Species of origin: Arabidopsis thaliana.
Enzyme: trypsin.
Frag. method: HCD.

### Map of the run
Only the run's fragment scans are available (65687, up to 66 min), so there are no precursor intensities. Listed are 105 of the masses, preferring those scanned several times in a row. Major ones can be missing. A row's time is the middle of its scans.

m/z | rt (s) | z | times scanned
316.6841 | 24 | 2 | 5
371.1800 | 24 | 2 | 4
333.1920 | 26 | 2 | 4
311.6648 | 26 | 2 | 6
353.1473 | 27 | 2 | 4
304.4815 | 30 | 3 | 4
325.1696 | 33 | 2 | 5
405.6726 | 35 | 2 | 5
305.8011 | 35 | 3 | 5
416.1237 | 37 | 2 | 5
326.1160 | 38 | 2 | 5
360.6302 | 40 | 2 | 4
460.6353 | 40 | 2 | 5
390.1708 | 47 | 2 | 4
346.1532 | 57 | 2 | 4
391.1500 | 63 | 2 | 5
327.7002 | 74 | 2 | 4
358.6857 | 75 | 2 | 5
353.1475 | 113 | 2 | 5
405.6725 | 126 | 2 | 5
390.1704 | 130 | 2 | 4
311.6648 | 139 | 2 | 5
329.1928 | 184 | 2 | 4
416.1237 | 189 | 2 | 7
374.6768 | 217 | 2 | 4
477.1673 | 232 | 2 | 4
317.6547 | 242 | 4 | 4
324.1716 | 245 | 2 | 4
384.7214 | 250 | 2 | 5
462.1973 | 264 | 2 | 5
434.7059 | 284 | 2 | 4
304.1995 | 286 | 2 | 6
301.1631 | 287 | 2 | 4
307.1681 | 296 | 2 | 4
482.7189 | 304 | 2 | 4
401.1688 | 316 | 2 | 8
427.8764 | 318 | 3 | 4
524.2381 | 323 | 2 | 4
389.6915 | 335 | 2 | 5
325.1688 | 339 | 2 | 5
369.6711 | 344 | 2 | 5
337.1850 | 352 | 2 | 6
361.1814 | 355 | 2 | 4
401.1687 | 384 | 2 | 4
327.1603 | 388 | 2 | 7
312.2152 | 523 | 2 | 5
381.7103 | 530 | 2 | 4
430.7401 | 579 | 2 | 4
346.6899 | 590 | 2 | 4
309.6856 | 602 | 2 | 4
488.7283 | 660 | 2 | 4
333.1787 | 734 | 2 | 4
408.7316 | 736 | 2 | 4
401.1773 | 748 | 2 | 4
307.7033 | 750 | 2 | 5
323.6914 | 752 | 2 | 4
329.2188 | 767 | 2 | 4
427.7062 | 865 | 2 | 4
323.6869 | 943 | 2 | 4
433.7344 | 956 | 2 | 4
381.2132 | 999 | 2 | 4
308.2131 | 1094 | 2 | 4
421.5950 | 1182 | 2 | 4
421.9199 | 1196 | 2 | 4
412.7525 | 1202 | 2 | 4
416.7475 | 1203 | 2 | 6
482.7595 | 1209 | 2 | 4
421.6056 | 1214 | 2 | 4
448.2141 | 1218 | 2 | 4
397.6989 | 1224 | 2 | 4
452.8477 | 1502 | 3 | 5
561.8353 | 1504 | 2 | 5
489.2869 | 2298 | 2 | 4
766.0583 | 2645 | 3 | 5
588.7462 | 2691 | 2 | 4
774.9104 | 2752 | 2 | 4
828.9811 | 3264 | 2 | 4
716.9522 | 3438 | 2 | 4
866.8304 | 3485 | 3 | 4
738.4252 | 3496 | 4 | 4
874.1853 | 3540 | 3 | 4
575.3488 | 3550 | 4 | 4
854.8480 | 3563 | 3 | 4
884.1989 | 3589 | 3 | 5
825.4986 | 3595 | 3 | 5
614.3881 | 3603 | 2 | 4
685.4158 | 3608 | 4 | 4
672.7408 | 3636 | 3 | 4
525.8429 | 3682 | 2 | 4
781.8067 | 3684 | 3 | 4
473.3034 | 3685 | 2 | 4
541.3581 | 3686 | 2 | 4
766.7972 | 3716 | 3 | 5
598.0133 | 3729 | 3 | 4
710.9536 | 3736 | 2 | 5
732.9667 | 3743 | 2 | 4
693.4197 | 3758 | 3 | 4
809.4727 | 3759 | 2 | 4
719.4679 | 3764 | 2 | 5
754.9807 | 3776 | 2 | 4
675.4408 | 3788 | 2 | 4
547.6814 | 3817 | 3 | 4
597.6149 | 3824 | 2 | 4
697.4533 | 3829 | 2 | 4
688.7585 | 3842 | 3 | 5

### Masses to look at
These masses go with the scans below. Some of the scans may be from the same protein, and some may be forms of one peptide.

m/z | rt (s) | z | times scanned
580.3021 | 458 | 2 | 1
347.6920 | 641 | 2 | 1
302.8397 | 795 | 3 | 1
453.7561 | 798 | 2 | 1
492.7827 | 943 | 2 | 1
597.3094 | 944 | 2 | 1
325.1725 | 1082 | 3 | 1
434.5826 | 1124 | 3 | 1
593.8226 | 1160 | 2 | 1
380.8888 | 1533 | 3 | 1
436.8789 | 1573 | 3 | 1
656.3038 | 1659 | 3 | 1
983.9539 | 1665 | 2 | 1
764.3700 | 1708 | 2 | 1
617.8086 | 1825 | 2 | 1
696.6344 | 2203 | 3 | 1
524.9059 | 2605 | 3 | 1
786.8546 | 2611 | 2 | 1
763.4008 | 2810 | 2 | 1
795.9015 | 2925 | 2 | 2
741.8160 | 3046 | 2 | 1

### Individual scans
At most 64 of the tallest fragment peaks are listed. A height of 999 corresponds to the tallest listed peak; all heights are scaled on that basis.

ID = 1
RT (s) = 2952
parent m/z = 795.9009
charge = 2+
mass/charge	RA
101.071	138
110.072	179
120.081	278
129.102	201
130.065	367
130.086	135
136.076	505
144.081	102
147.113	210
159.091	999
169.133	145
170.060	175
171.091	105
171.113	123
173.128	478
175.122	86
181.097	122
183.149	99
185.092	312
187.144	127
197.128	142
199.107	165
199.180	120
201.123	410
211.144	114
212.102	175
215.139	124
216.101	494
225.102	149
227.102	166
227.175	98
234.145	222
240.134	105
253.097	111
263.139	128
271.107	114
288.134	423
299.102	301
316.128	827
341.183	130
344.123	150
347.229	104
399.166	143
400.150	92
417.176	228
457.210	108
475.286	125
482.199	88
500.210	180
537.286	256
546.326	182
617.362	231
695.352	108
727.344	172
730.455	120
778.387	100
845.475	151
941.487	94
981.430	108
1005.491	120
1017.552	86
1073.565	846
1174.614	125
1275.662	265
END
Assignment: WETTPMDIAAQISK (90%)
Fragment matches: 159.091 Imm-W | 1073.565 y10 | 316.128 b2 | 173.128 internal IS-28 | 288.134 a2 | 201.123 internal IS | 1275.662 y12 | 537.286 y10^2+ | 617.362 y6 | 417.176 b3 | 234.145 y2 | 147.113 y1 | 129.102 y1-18 | 546.326 y5 | 500.210 b4-18 | 199.107 internal TP | 845.475 y8 | 399.166 b3-18 | 101.071 Imm-Q | 130.086 y1-17 | 475.286 y4 | 1174.614 y11 | 171.113 internal TP-28 | 181.097 internal TP-18 | 457.210 internal PMDI | 347.229 y3

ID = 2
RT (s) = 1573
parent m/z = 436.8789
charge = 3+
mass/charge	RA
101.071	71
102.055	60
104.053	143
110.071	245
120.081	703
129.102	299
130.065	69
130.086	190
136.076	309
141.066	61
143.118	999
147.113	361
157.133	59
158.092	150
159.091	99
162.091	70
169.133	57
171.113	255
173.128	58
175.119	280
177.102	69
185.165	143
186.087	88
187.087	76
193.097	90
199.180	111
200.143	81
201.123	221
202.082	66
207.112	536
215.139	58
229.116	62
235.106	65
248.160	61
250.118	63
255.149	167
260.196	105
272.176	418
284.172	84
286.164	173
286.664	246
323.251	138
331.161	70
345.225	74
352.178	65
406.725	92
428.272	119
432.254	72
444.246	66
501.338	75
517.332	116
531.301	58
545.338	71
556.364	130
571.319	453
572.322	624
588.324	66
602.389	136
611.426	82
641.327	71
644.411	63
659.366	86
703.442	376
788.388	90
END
Assignment: SFNATFDEIHK (95%)
Fragment matches: 120.081 Imm-F | 207.112 a2 | 147.113 y1 | 129.102 y1-18 | 110.071 Imm-H | 130.086 y1-17 | 788.388 y6 | 284.172 y2 | 641.327 y5 | 235.106 b2 | 102.055 Imm-E

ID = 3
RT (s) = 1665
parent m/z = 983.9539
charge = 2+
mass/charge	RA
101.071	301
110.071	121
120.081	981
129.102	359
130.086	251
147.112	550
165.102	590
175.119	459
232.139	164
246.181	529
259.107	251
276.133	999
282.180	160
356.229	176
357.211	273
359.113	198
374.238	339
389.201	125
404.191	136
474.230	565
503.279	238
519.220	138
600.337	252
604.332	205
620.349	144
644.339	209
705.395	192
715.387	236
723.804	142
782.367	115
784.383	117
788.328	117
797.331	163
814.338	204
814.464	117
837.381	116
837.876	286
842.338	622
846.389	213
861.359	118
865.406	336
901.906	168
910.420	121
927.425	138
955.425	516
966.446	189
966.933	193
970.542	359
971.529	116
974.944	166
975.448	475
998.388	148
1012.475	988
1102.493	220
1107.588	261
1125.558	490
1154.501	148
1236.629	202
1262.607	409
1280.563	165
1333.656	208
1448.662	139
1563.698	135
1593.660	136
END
Assignment: FQQDDAHIFC[Carbamidomethyl]TTEQVK (99%)
Fragment matches: 276.133 b2 | 1012.475 y8 | 120.081 Imm-F | 842.338 b7 | 147.112 y1 | 246.181 y2 | 955.425 b8 | 1125.558 y9 | 975.448 parent-17^2+ | 1262.607 y10 | 129.102 y1-18 | 374.238 y3 | 865.406 y7 | 101.071 Imm-Q | 837.876 y14-17^2+ | 357.211 y3-17 | 259.107 b2-17 | 130.086 y1-17 | 503.279 y4 | 1102.493 b9 | 846.389 y14^2+ | 1333.656 y11 | 604.332 y5 | 356.229 y3-18 | 974.944 parent-18^2+ | 797.331 b13^2+ | 723.804 b12-18^2+ | 1448.662 y12 | 927.425 a8 | 519.220 b4 | 1593.660 b13 | 404.191 b3 | 1563.698 y13 | 110.071 Imm-H | 910.420 y15^2+ | 861.359 b14^2+ | 788.328 b13-18^2+ | 837.381 y14-18^2+ | 782.367 y13^2+

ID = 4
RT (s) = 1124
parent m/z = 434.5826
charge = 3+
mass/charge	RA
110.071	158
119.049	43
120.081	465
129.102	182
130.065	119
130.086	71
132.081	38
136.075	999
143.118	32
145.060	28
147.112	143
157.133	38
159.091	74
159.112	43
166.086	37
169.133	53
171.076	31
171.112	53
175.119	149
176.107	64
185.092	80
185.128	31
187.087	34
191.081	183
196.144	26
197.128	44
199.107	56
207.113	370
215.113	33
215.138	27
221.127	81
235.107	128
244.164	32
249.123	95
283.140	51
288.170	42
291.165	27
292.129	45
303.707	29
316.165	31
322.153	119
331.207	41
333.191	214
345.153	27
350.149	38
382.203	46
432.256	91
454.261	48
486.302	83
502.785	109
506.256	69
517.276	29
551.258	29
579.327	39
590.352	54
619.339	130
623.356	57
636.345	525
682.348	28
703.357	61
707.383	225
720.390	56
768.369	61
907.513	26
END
Assignment: TPVPGGAVHPLTR (90%)
Fragment matches: 110.071 Imm-H | 175.119 y1 | 502.785 y10^2+ | 486.302 y4 | 623.356 y5 | 199.107 b2 | 171.112 a2 | 454.261 y9^2+ | 907.513 y9

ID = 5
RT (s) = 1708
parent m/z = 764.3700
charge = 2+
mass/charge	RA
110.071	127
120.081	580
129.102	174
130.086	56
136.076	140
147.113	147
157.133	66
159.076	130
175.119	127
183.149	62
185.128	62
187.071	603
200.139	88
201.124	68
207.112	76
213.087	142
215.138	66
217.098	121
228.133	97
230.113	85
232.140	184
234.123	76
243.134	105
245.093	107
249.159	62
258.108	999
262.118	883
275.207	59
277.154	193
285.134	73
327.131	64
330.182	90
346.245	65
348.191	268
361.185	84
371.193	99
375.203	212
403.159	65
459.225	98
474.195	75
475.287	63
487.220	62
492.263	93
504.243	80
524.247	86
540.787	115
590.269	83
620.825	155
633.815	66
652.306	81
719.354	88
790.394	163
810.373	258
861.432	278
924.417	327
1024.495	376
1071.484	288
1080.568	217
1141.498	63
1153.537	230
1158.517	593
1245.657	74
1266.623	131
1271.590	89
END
Assignment: FNLEYAAEDEAKK (99%)
Fragment matches: 262.118 b2 | 120.081 Imm-F | 1024.495 y9 | 861.432 y8 | 1153.537 y10 | 375.203 b3 | 129.102 y1-18 | 790.394 y7 | 147.113 y1 | 136.076 Imm-Y | 1266.623 y11 | 245.093 b2-17 | 719.354 y6 | 504.243 b4 | 234.123 a2 | 633.815 y11^2+ | 346.245 y3 | 475.287 y4 | 487.220 b4-17 | 275.207 y2 | 130.086 y1-17

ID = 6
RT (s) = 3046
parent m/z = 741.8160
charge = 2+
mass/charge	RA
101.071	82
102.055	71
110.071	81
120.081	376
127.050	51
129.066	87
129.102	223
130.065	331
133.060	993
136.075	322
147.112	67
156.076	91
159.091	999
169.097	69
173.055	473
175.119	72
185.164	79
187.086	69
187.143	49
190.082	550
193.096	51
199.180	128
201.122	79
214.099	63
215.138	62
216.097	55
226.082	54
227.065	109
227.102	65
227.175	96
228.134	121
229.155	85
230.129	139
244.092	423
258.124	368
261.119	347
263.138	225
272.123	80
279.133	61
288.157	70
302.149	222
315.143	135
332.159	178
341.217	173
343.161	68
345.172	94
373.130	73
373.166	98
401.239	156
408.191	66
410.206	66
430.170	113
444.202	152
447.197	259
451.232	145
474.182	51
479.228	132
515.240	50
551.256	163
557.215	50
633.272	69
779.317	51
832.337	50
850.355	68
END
Assignment: DQETTGFAWWAGN (99%)
Fragment matches: 159.091 Imm-W | 133.060 y1 | 190.082 y2 | 173.055 y2-17 | 244.092 b2 | 120.081 Imm-F | 258.124 internal AW | 261.119 y3 | 447.197 y4 | 444.202 internal AWW | 230.129 internal AW-28 | 315.143 internal WAG | 430.170 y4-17 | 227.065 b2-17 | 373.166 internal WW | 345.172 internal WW-28 | 129.066 internal AG | 101.071 Imm-Q | 373.130 b3 | 102.055 Imm-E | 633.272 y5 | 850.355 b8 | 216.097 a2 | 226.082 b2-18 | 474.182 b4 | 779.317 b7 | 515.240 internal AWWA | 832.337 b8-18 | 557.215 b5-18

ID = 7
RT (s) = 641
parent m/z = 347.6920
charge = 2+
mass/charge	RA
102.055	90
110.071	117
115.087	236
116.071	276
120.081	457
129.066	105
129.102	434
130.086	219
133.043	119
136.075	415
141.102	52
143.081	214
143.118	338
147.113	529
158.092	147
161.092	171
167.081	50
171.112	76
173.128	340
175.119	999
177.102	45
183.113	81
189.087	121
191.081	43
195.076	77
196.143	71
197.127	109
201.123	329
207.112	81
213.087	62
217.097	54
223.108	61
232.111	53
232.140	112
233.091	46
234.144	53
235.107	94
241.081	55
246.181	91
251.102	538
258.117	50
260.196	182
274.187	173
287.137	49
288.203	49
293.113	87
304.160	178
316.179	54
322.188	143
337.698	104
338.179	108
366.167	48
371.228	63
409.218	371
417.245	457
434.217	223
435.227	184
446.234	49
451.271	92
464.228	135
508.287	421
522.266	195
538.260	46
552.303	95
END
Assignment: no reliable match

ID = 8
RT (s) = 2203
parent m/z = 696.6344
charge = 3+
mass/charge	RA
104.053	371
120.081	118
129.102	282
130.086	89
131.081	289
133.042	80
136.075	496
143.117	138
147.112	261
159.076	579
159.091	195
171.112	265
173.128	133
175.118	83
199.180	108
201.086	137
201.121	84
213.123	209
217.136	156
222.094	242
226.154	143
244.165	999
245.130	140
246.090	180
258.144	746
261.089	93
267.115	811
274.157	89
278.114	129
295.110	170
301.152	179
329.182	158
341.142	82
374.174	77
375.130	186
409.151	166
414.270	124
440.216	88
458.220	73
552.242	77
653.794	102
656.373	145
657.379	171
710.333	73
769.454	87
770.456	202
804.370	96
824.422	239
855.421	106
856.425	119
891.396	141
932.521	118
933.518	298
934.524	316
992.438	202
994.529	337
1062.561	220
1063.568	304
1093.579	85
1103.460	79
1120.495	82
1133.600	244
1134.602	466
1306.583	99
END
Assignment: MYNMELWQTSGHADNYK (99%)
Fragment matches: 267.115 a2 | 136.075 Imm-Y | 104.053 Imm-M | 129.102 y1-18 | 147.112 y1 | 992.438 y9 | 159.091 Imm-W | 375.130 internal NME | 295.110 b2 | 409.151 b3 | 891.396 y8 | 653.794 y11^2+ | 1306.583 y11 | 804.370 y7 | 130.086 y1-17 | 1120.495 y10 | 1103.460 y10-17 | 374.174 y6^2+ | 552.242 y10-17^2+ | 710.333 y12^2+

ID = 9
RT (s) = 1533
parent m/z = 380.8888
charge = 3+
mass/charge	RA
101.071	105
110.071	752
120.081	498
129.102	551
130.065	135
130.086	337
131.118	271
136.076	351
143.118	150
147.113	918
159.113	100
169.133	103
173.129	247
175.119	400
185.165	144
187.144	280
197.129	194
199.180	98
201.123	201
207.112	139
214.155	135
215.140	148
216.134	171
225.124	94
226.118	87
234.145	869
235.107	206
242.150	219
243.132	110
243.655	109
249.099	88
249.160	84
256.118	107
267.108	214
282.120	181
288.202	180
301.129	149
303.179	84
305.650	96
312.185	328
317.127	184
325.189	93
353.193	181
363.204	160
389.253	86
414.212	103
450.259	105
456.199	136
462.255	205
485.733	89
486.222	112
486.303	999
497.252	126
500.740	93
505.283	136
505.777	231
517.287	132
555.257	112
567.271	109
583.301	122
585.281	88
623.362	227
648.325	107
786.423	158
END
Assignment: LQIYHPTLR (99%)
Fragment matches: 486.303 y4 | 110.071 Imm-H | 175.119 y1 | 136.076 Imm-Y | 312.185 y5^2+ | 505.777 y8-17^2+ | 623.362 y5 | 242.150 b2 | 288.202 y2 | 786.423 y6 | 505.283 y8-18^2+ | 214.155 a2 | 243.655 y4^2+ | 101.071 Imm-Q | 450.259 y7^2+ | 414.212 internal IYH | 225.124 b2-17 | 389.253 y3 | 303.179 y5-18^2+

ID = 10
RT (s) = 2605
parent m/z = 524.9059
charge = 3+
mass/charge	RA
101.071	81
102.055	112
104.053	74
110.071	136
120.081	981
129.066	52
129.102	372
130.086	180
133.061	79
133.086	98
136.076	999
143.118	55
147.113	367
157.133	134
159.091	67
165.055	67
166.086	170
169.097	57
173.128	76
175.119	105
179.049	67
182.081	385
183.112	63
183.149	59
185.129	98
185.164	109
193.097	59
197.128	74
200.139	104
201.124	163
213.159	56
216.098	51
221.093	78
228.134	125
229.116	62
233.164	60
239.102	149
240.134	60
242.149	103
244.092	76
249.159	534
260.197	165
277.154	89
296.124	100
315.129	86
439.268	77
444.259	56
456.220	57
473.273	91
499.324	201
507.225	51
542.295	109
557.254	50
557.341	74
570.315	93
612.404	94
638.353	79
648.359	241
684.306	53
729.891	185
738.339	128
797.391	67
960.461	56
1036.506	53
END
Assignment: DQALEMFSENNFK (90%)
Fragment matches: 120.081 Imm-F | 129.102 y1-18 | 147.113 y1 | 130.086 y1-17 | 738.339 y6 | 102.055 Imm-E | 277.154 y2-17 | 315.129 b3 | 101.071 Imm-Q | 244.092 b2 | 104.053 Imm-M | 216.098 a2 | 557.254 b5

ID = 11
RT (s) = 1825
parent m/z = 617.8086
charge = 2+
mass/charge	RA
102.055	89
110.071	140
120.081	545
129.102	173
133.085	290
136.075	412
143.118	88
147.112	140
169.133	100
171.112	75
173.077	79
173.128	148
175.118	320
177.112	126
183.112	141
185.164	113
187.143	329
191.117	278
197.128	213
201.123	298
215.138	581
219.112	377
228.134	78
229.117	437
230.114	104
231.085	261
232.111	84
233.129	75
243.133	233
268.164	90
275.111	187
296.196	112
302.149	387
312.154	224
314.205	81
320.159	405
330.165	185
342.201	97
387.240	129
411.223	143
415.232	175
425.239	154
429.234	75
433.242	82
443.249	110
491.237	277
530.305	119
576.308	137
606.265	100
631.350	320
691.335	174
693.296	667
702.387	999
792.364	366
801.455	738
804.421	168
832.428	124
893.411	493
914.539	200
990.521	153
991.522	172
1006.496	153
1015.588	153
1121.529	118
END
Assignment: IDITVSDAMNR (99%)
Fragment matches: 693.296 y6 | 893.411 y8 | 229.117 b2 | 792.364 y7 | 175.118 y1 | 201.123 a2 | 491.237 y4 | 312.154 internal DIT-18 | 330.165 internal DIT | 425.239 b4-18 | 1006.496 y9 | 1121.529 y10 | 443.249 b4 | 606.265 y5 | 342.201 b3 | 314.205 a3 | 429.234 internal DITV
Apparently also in the isolation window: FATLVATNVAAR [z=2] - 219.112 b2 | 320.159 b3 | 433.242 b4 | 530.305 y5 | 631.350 y6 | 702.387 y7 | 801.455 y8 | 914.539 y9 | 1015.588 y10

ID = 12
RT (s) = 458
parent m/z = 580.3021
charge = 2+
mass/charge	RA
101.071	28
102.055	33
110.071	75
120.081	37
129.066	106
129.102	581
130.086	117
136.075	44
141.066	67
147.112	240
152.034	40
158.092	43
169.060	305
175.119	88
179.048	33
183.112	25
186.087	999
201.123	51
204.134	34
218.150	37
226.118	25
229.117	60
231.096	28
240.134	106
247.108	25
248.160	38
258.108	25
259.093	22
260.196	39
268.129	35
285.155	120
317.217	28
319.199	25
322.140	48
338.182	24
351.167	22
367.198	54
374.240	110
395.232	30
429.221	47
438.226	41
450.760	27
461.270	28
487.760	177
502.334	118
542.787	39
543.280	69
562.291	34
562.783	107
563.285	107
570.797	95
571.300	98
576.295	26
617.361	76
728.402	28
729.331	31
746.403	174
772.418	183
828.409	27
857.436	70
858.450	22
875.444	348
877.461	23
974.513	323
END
Assignment: GQVEEDKGGIK (99%)
Fragment matches: 186.087 b2 | 129.102 y1-18 | 875.444 y8 | 974.513 y9 | 169.060 b2-17 | 147.112 y1 | 487.760 y9^2+ | 746.403 y7 | 285.155 b3 | 502.334 y5 | 130.086 y1-17 | 374.240 y4 | 571.300 parent-18^2+ | 617.361 y6 | 857.436 y8-18 | 543.280 y10-17^2+ | 229.117 internal VE | 201.123 internal VE-28 | 429.221 y8-18^2+ | 158.092 a2 | 438.226 y8^2+ | 260.196 y2 | 542.787 y10-18^2+ | 268.129 b3-17 | 102.055 Imm-E | 317.217 y3 | 101.071 Imm-Q | 231.096 internal EE-28 | 259.093 internal EE

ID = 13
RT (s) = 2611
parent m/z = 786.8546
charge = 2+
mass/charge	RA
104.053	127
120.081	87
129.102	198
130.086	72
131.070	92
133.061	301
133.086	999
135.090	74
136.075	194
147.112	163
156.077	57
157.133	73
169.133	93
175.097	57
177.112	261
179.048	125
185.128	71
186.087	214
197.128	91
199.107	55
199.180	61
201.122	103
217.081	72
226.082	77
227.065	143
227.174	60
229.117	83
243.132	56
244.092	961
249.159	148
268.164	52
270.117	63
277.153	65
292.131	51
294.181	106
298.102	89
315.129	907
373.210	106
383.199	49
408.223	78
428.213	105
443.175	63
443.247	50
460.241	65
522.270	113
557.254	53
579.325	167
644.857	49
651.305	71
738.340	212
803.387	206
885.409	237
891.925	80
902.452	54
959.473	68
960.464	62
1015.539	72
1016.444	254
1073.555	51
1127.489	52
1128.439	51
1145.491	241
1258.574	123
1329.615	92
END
Same neutral mass as scan 10, in a different charge state and at about the same time. The peaks in common include that scan's b2, b3, b5, y1 and y6.
Assignment: DQALEMFSENNFK (99%)
Fragment matches: 244.092 b2 | 315.129 b3 | 1016.444 y8 | 1145.491 y9 | 885.409 y7 | 738.340 y6 | 129.102 y1-18 | 147.112 y1 | 227.065 b2-17 | 104.053 Imm-M | 1258.574 y10 | 522.270 y4 | 294.181 y2 | 428.213 b4 | 1329.615 y11 | 298.102 b3-17 | 120.081 Imm-F | 408.223 y3 | 226.082 b2-18 | 157.133 internal AL-28 | 217.081 internal SE | 130.086 y1-17 | 185.128 internal AL | 651.305 y5 | 277.153 y2-17 | 243.132 internal LE | 557.254 b5 | 1127.489 y9-18
Apparently also in the isolation window: LLDTILVPAAASGDSK [z=2] - 227.174 b2 | 443.247 b4 | 803.387 y9 | 902.452 y10 | 1015.539 y11

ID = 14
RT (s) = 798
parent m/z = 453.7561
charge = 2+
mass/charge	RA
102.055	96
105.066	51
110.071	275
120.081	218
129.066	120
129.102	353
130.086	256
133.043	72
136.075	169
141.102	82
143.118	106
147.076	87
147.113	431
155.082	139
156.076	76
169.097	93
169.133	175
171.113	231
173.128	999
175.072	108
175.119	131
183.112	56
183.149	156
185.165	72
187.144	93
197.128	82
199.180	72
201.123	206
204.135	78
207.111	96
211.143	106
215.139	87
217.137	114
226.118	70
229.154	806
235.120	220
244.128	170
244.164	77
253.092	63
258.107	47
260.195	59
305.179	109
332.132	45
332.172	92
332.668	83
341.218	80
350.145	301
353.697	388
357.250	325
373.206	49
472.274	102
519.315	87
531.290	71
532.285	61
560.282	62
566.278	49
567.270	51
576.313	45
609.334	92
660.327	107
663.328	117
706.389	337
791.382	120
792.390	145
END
Assignment: SLPHDPIK (99%)
Fragment matches: 173.128 a2 | 147.113 y1 | 353.697 y6^2+ | 129.102 y1-18 | 706.389 y6 | 357.250 y3 | 350.145 internal PHD | 110.071 Imm-H | 130.086 y1-17 | 201.123 b2 | 472.274 y4 | 609.334 y5 | 560.282 internal PHDPI | 260.195 y2 | 183.112 b2-18

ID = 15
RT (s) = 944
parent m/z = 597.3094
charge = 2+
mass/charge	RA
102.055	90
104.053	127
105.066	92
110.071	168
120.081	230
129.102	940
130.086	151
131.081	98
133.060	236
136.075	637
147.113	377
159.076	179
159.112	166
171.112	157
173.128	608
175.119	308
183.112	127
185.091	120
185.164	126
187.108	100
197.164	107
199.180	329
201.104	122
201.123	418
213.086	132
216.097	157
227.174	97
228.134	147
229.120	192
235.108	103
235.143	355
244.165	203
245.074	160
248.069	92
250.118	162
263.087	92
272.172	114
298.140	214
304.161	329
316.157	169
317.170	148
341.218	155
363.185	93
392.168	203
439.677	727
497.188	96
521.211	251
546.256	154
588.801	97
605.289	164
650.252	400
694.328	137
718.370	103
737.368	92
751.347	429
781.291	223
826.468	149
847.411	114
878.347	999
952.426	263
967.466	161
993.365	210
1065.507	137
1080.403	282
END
Assignment: KIEMSEISEK (90%)
Fragment matches: 129.102 y1-18 | 147.113 y1 | 952.426 y8 | 130.086 y1-17 | 1065.507 y9 | 104.053 Imm-M | 588.801 parent-17^2+ | 363.185 y3 | 102.055 Imm-E
Apparently also in the isolation window: ISDPMEEGC[Carbamidomethyl]R [z=2] - 175.119 y1 | 201.123 b2 | 392.168 y3 | 521.211 y4 | 650.252 y5 | 781.291 y6 | 878.347 y7 | 1080.403 y9

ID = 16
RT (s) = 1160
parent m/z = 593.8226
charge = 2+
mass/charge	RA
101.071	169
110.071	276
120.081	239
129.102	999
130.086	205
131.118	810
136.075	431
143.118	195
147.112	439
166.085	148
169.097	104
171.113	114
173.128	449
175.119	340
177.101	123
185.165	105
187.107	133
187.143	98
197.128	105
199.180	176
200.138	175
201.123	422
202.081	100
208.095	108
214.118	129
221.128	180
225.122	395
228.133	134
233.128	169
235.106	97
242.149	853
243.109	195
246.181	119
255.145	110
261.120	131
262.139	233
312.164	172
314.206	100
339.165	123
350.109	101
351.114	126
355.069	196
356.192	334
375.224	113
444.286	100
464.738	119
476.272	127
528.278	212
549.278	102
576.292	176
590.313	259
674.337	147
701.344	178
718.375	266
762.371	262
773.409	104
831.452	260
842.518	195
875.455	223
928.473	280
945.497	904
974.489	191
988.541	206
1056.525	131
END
Assignment: LQNLQNTLDK (99%)
Fragment matches: 129.102 y1-18 | 945.497 y8 | 242.149 b2 | 147.112 y1 | 225.122 b2-17 | 356.192 b3 | 928.473 y8-17 | 718.375 y6 | 831.452 y7 | 590.313 y5 | 262.139 y2 | 528.278 y9-18^2+ | 130.086 y1-17 | 701.344 y6-17 | 101.071 Imm-Q | 1056.525 y9-17 | 476.272 y4 | 339.165 b3-17 | 464.738 y8-17^2+ | 375.224 y3

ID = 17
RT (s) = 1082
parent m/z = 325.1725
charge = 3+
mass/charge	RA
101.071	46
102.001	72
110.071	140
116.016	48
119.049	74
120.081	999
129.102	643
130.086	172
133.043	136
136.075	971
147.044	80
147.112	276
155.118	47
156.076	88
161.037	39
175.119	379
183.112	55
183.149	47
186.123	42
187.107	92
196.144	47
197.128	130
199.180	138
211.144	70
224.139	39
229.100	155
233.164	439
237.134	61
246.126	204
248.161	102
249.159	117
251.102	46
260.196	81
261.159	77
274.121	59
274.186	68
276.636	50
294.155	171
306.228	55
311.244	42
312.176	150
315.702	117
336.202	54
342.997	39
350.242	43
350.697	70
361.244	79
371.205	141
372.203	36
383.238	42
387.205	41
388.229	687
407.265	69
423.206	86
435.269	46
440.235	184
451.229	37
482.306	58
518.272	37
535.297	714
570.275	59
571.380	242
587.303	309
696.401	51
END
Assignment: C[Carbamidomethyl]LIFQHR (98%)
Fragment matches: 120.081 Imm-F | 175.119 y1 | 587.303 y4 | 246.126 a2 | 440.235 y3 | 294.155 y4^2+ | 312.176 y2 | 110.071 Imm-H | 133.043 a1 | 423.206 y3-17 | 350.697 y5^2+ | 570.275 y4-17 | 274.121 b2 | 101.071 Imm-Q | 387.205 b3

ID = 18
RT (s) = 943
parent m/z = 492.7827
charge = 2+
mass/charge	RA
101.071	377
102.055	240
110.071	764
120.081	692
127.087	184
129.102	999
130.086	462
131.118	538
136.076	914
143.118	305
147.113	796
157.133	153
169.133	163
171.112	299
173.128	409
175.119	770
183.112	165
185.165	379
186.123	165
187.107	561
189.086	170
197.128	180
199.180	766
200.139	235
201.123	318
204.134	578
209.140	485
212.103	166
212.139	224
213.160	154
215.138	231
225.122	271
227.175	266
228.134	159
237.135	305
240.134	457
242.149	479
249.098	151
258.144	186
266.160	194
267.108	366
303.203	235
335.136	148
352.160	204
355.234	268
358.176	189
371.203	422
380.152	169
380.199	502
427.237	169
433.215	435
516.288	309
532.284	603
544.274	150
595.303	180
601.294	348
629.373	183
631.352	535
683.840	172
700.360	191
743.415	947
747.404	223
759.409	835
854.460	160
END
Assignment: LQNINNIR (90%)
Fragment matches: 743.415 y6 | 175.119 y1 | 242.149 b2 | 101.071 Imm-Q | 516.288 y4 | 225.122 b2-17 | 629.373 y5

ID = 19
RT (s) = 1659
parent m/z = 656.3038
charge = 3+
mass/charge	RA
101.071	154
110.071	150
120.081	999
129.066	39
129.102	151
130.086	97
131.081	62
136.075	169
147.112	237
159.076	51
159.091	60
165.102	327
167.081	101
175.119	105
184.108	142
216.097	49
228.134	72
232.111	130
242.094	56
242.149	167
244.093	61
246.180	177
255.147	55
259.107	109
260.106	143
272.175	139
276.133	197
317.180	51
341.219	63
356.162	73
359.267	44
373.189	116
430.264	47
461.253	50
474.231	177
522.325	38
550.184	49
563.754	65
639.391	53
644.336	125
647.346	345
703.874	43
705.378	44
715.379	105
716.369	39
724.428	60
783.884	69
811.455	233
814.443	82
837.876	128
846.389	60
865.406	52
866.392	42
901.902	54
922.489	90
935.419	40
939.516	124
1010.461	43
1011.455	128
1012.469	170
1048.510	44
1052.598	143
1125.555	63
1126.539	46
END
Same neutral mass as scan 3, at another charge and at about the same time. Recurring here: scan 3's b2, y1, y2, y7, y8, y9 and y14^2+.
Assignment: FQQDDAHIFC[Carbamidomethyl]TTEQVK (90%)
Fragment matches: 120.081 Imm-F | 147.112 y1 | 276.133 b2 | 246.180 y2 | 1012.469 y8 | 101.071 Imm-Q | 129.102 y1-18 | 110.071 Imm-H | 837.876 y14-17^2+ | 259.107 b2-17 | 130.086 y1-17 | 1125.555 y9 | 846.389 y14^2+ | 901.902 b15-18^2+ | 865.406 y7 | 705.378 y6
Apparently also in the isolation window: QMLQSTTYIVK [z=2] - 260.106 b2 | 359.267 y3 | 373.189 b3 | 522.325 y4 | 811.455 y7 | 939.516 y8 | 1052.598 y9

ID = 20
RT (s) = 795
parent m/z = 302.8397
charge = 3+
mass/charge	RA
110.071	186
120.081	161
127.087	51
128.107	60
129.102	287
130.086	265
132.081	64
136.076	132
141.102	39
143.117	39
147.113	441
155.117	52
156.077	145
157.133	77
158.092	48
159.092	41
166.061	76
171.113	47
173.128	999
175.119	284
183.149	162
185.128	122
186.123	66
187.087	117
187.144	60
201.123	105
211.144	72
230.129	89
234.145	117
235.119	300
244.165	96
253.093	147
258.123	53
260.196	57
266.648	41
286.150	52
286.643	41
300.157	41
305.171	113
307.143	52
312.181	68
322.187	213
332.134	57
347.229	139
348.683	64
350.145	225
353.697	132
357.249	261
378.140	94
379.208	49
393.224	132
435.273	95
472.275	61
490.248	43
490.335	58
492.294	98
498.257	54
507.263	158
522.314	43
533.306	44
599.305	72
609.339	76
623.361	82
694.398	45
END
Same neutral mass as scan 14, at another charge and at about the same time. The peaks in common include scan 14's b2, y1, y2, y3, y4, y5 and y6^2+.
Assignment: SLPHDPIK (99%)
Fragment matches: 173.128 a2 | 147.113 y1 | 129.102 y1-18 | 130.086 y1-17 | 357.249 y3 | 350.145 internal PHD | 110.071 Imm-H | 353.697 y6^2+ | 305.171 y5^2+ | 201.123 b2 | 609.339 y5 | 472.275 y4 | 260.196 y2

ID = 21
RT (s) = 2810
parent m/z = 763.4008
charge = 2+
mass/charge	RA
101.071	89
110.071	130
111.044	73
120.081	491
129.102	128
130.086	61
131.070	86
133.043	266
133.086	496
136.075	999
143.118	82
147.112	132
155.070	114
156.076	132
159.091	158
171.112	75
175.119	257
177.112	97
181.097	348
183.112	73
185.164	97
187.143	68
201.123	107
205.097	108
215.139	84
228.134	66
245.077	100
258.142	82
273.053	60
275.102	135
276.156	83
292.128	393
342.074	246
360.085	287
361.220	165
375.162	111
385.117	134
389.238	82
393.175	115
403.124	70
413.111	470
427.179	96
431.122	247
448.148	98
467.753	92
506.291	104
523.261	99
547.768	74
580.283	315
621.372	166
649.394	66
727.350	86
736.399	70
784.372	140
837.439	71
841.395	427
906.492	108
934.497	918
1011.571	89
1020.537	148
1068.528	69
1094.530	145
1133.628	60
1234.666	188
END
Assignment: YQTLNGAEFLLEK (99%)
Fragment matches: 136.075 Imm-Y | 120.081 Imm-F | 292.128 b2 | 1234.666 y11 | 1020.537 y9 | 275.102 b2-17 | 147.112 y1 | 129.102 y1-18 | 393.175 b3 | 375.162 b3-18 | 906.492 y8 | 101.071 Imm-Q | 276.156 y2 | 258.142 y2-18 | 389.238 y3 | 649.394 y5 | 130.086 y1-17 | 1133.628 y10

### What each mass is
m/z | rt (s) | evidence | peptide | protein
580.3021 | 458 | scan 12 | GQVEEDKGGIK | MDAR1
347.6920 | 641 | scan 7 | unassigned | -
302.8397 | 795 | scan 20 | SLPHDPIK | THRRS
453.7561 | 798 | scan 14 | SLPHDPIK | THRRS
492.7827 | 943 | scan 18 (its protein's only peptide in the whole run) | LQNINNIR | Transcription initiation factor IIE subunit beta (A0A178UVI2) (rests on one peptide)
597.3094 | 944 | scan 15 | KIEMSEISEK | RER2
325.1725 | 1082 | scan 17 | C[Carbamidomethyl]LIFQHR | THRRS
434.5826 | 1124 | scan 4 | TPVPGGAVHPLTR | EXO70C2
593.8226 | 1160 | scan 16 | LQNLQNTLDK | GATA zinc finger protein (A0A5S9XKC1)
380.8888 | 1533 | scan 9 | LQIYHPTLR | GATA zinc finger protein (A0A5S9XKC1)
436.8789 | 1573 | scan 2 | SFNATFDEIHK | EXO70C2
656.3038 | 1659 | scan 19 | FQQDDAHIFC[Carbamidomethyl]TTEQVK | THRRS
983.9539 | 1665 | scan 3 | FQQDDAHIFC[Carbamidomethyl]TTEQVK | THRRS
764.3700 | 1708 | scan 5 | FNLEYAAEDEAKK | THRRS
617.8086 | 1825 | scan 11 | IDITVSDAMNR | THRRS
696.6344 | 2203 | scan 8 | MYNMELWQTSGHADNYK | THRRS
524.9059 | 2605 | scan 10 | DQALEMFSENNFK | THRRS
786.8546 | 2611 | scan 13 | DQALEMFSENNFK | THRRS
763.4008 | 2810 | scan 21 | YQTLNGAEFLLEK | RER2
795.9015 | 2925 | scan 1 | WETTPMDIAAQISK | THRRS
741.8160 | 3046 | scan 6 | DQETTGFAWWAGN | psbC

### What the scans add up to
- Scans 1, 3, 5, 8, 10, 11, 13, 14, 17, 19 and 20: 8 peptides of Threonine--tRNA ligase, mitochondrial 1 (THRRS, O04630). These scans cover residues 69-76, 90-103, 218-230, 371-387, 411-417, 452-467, 538-548 and 565-577 of its 709 residues.
- Scans 2 and 4: 2 peptides of Exocyst complex component EXO70C2 (EXO70C2, Q9FFX6). These scans cover residues 446-458 and 605-615 of its 695 residues.
- Scans 9 and 16: 2 peptides of GATA zinc finger protein (At3g52610, A0A5S9XKC1). These scans cover residues 45-63 of its 475 residues.
- Scans 15 and 21: 2 peptides of Protein RETICULATA-RELATED 2, chloroplastic (RER2, Q9C9Z3). These scans cover residues 271-283 and 326-335 of its 339 residues.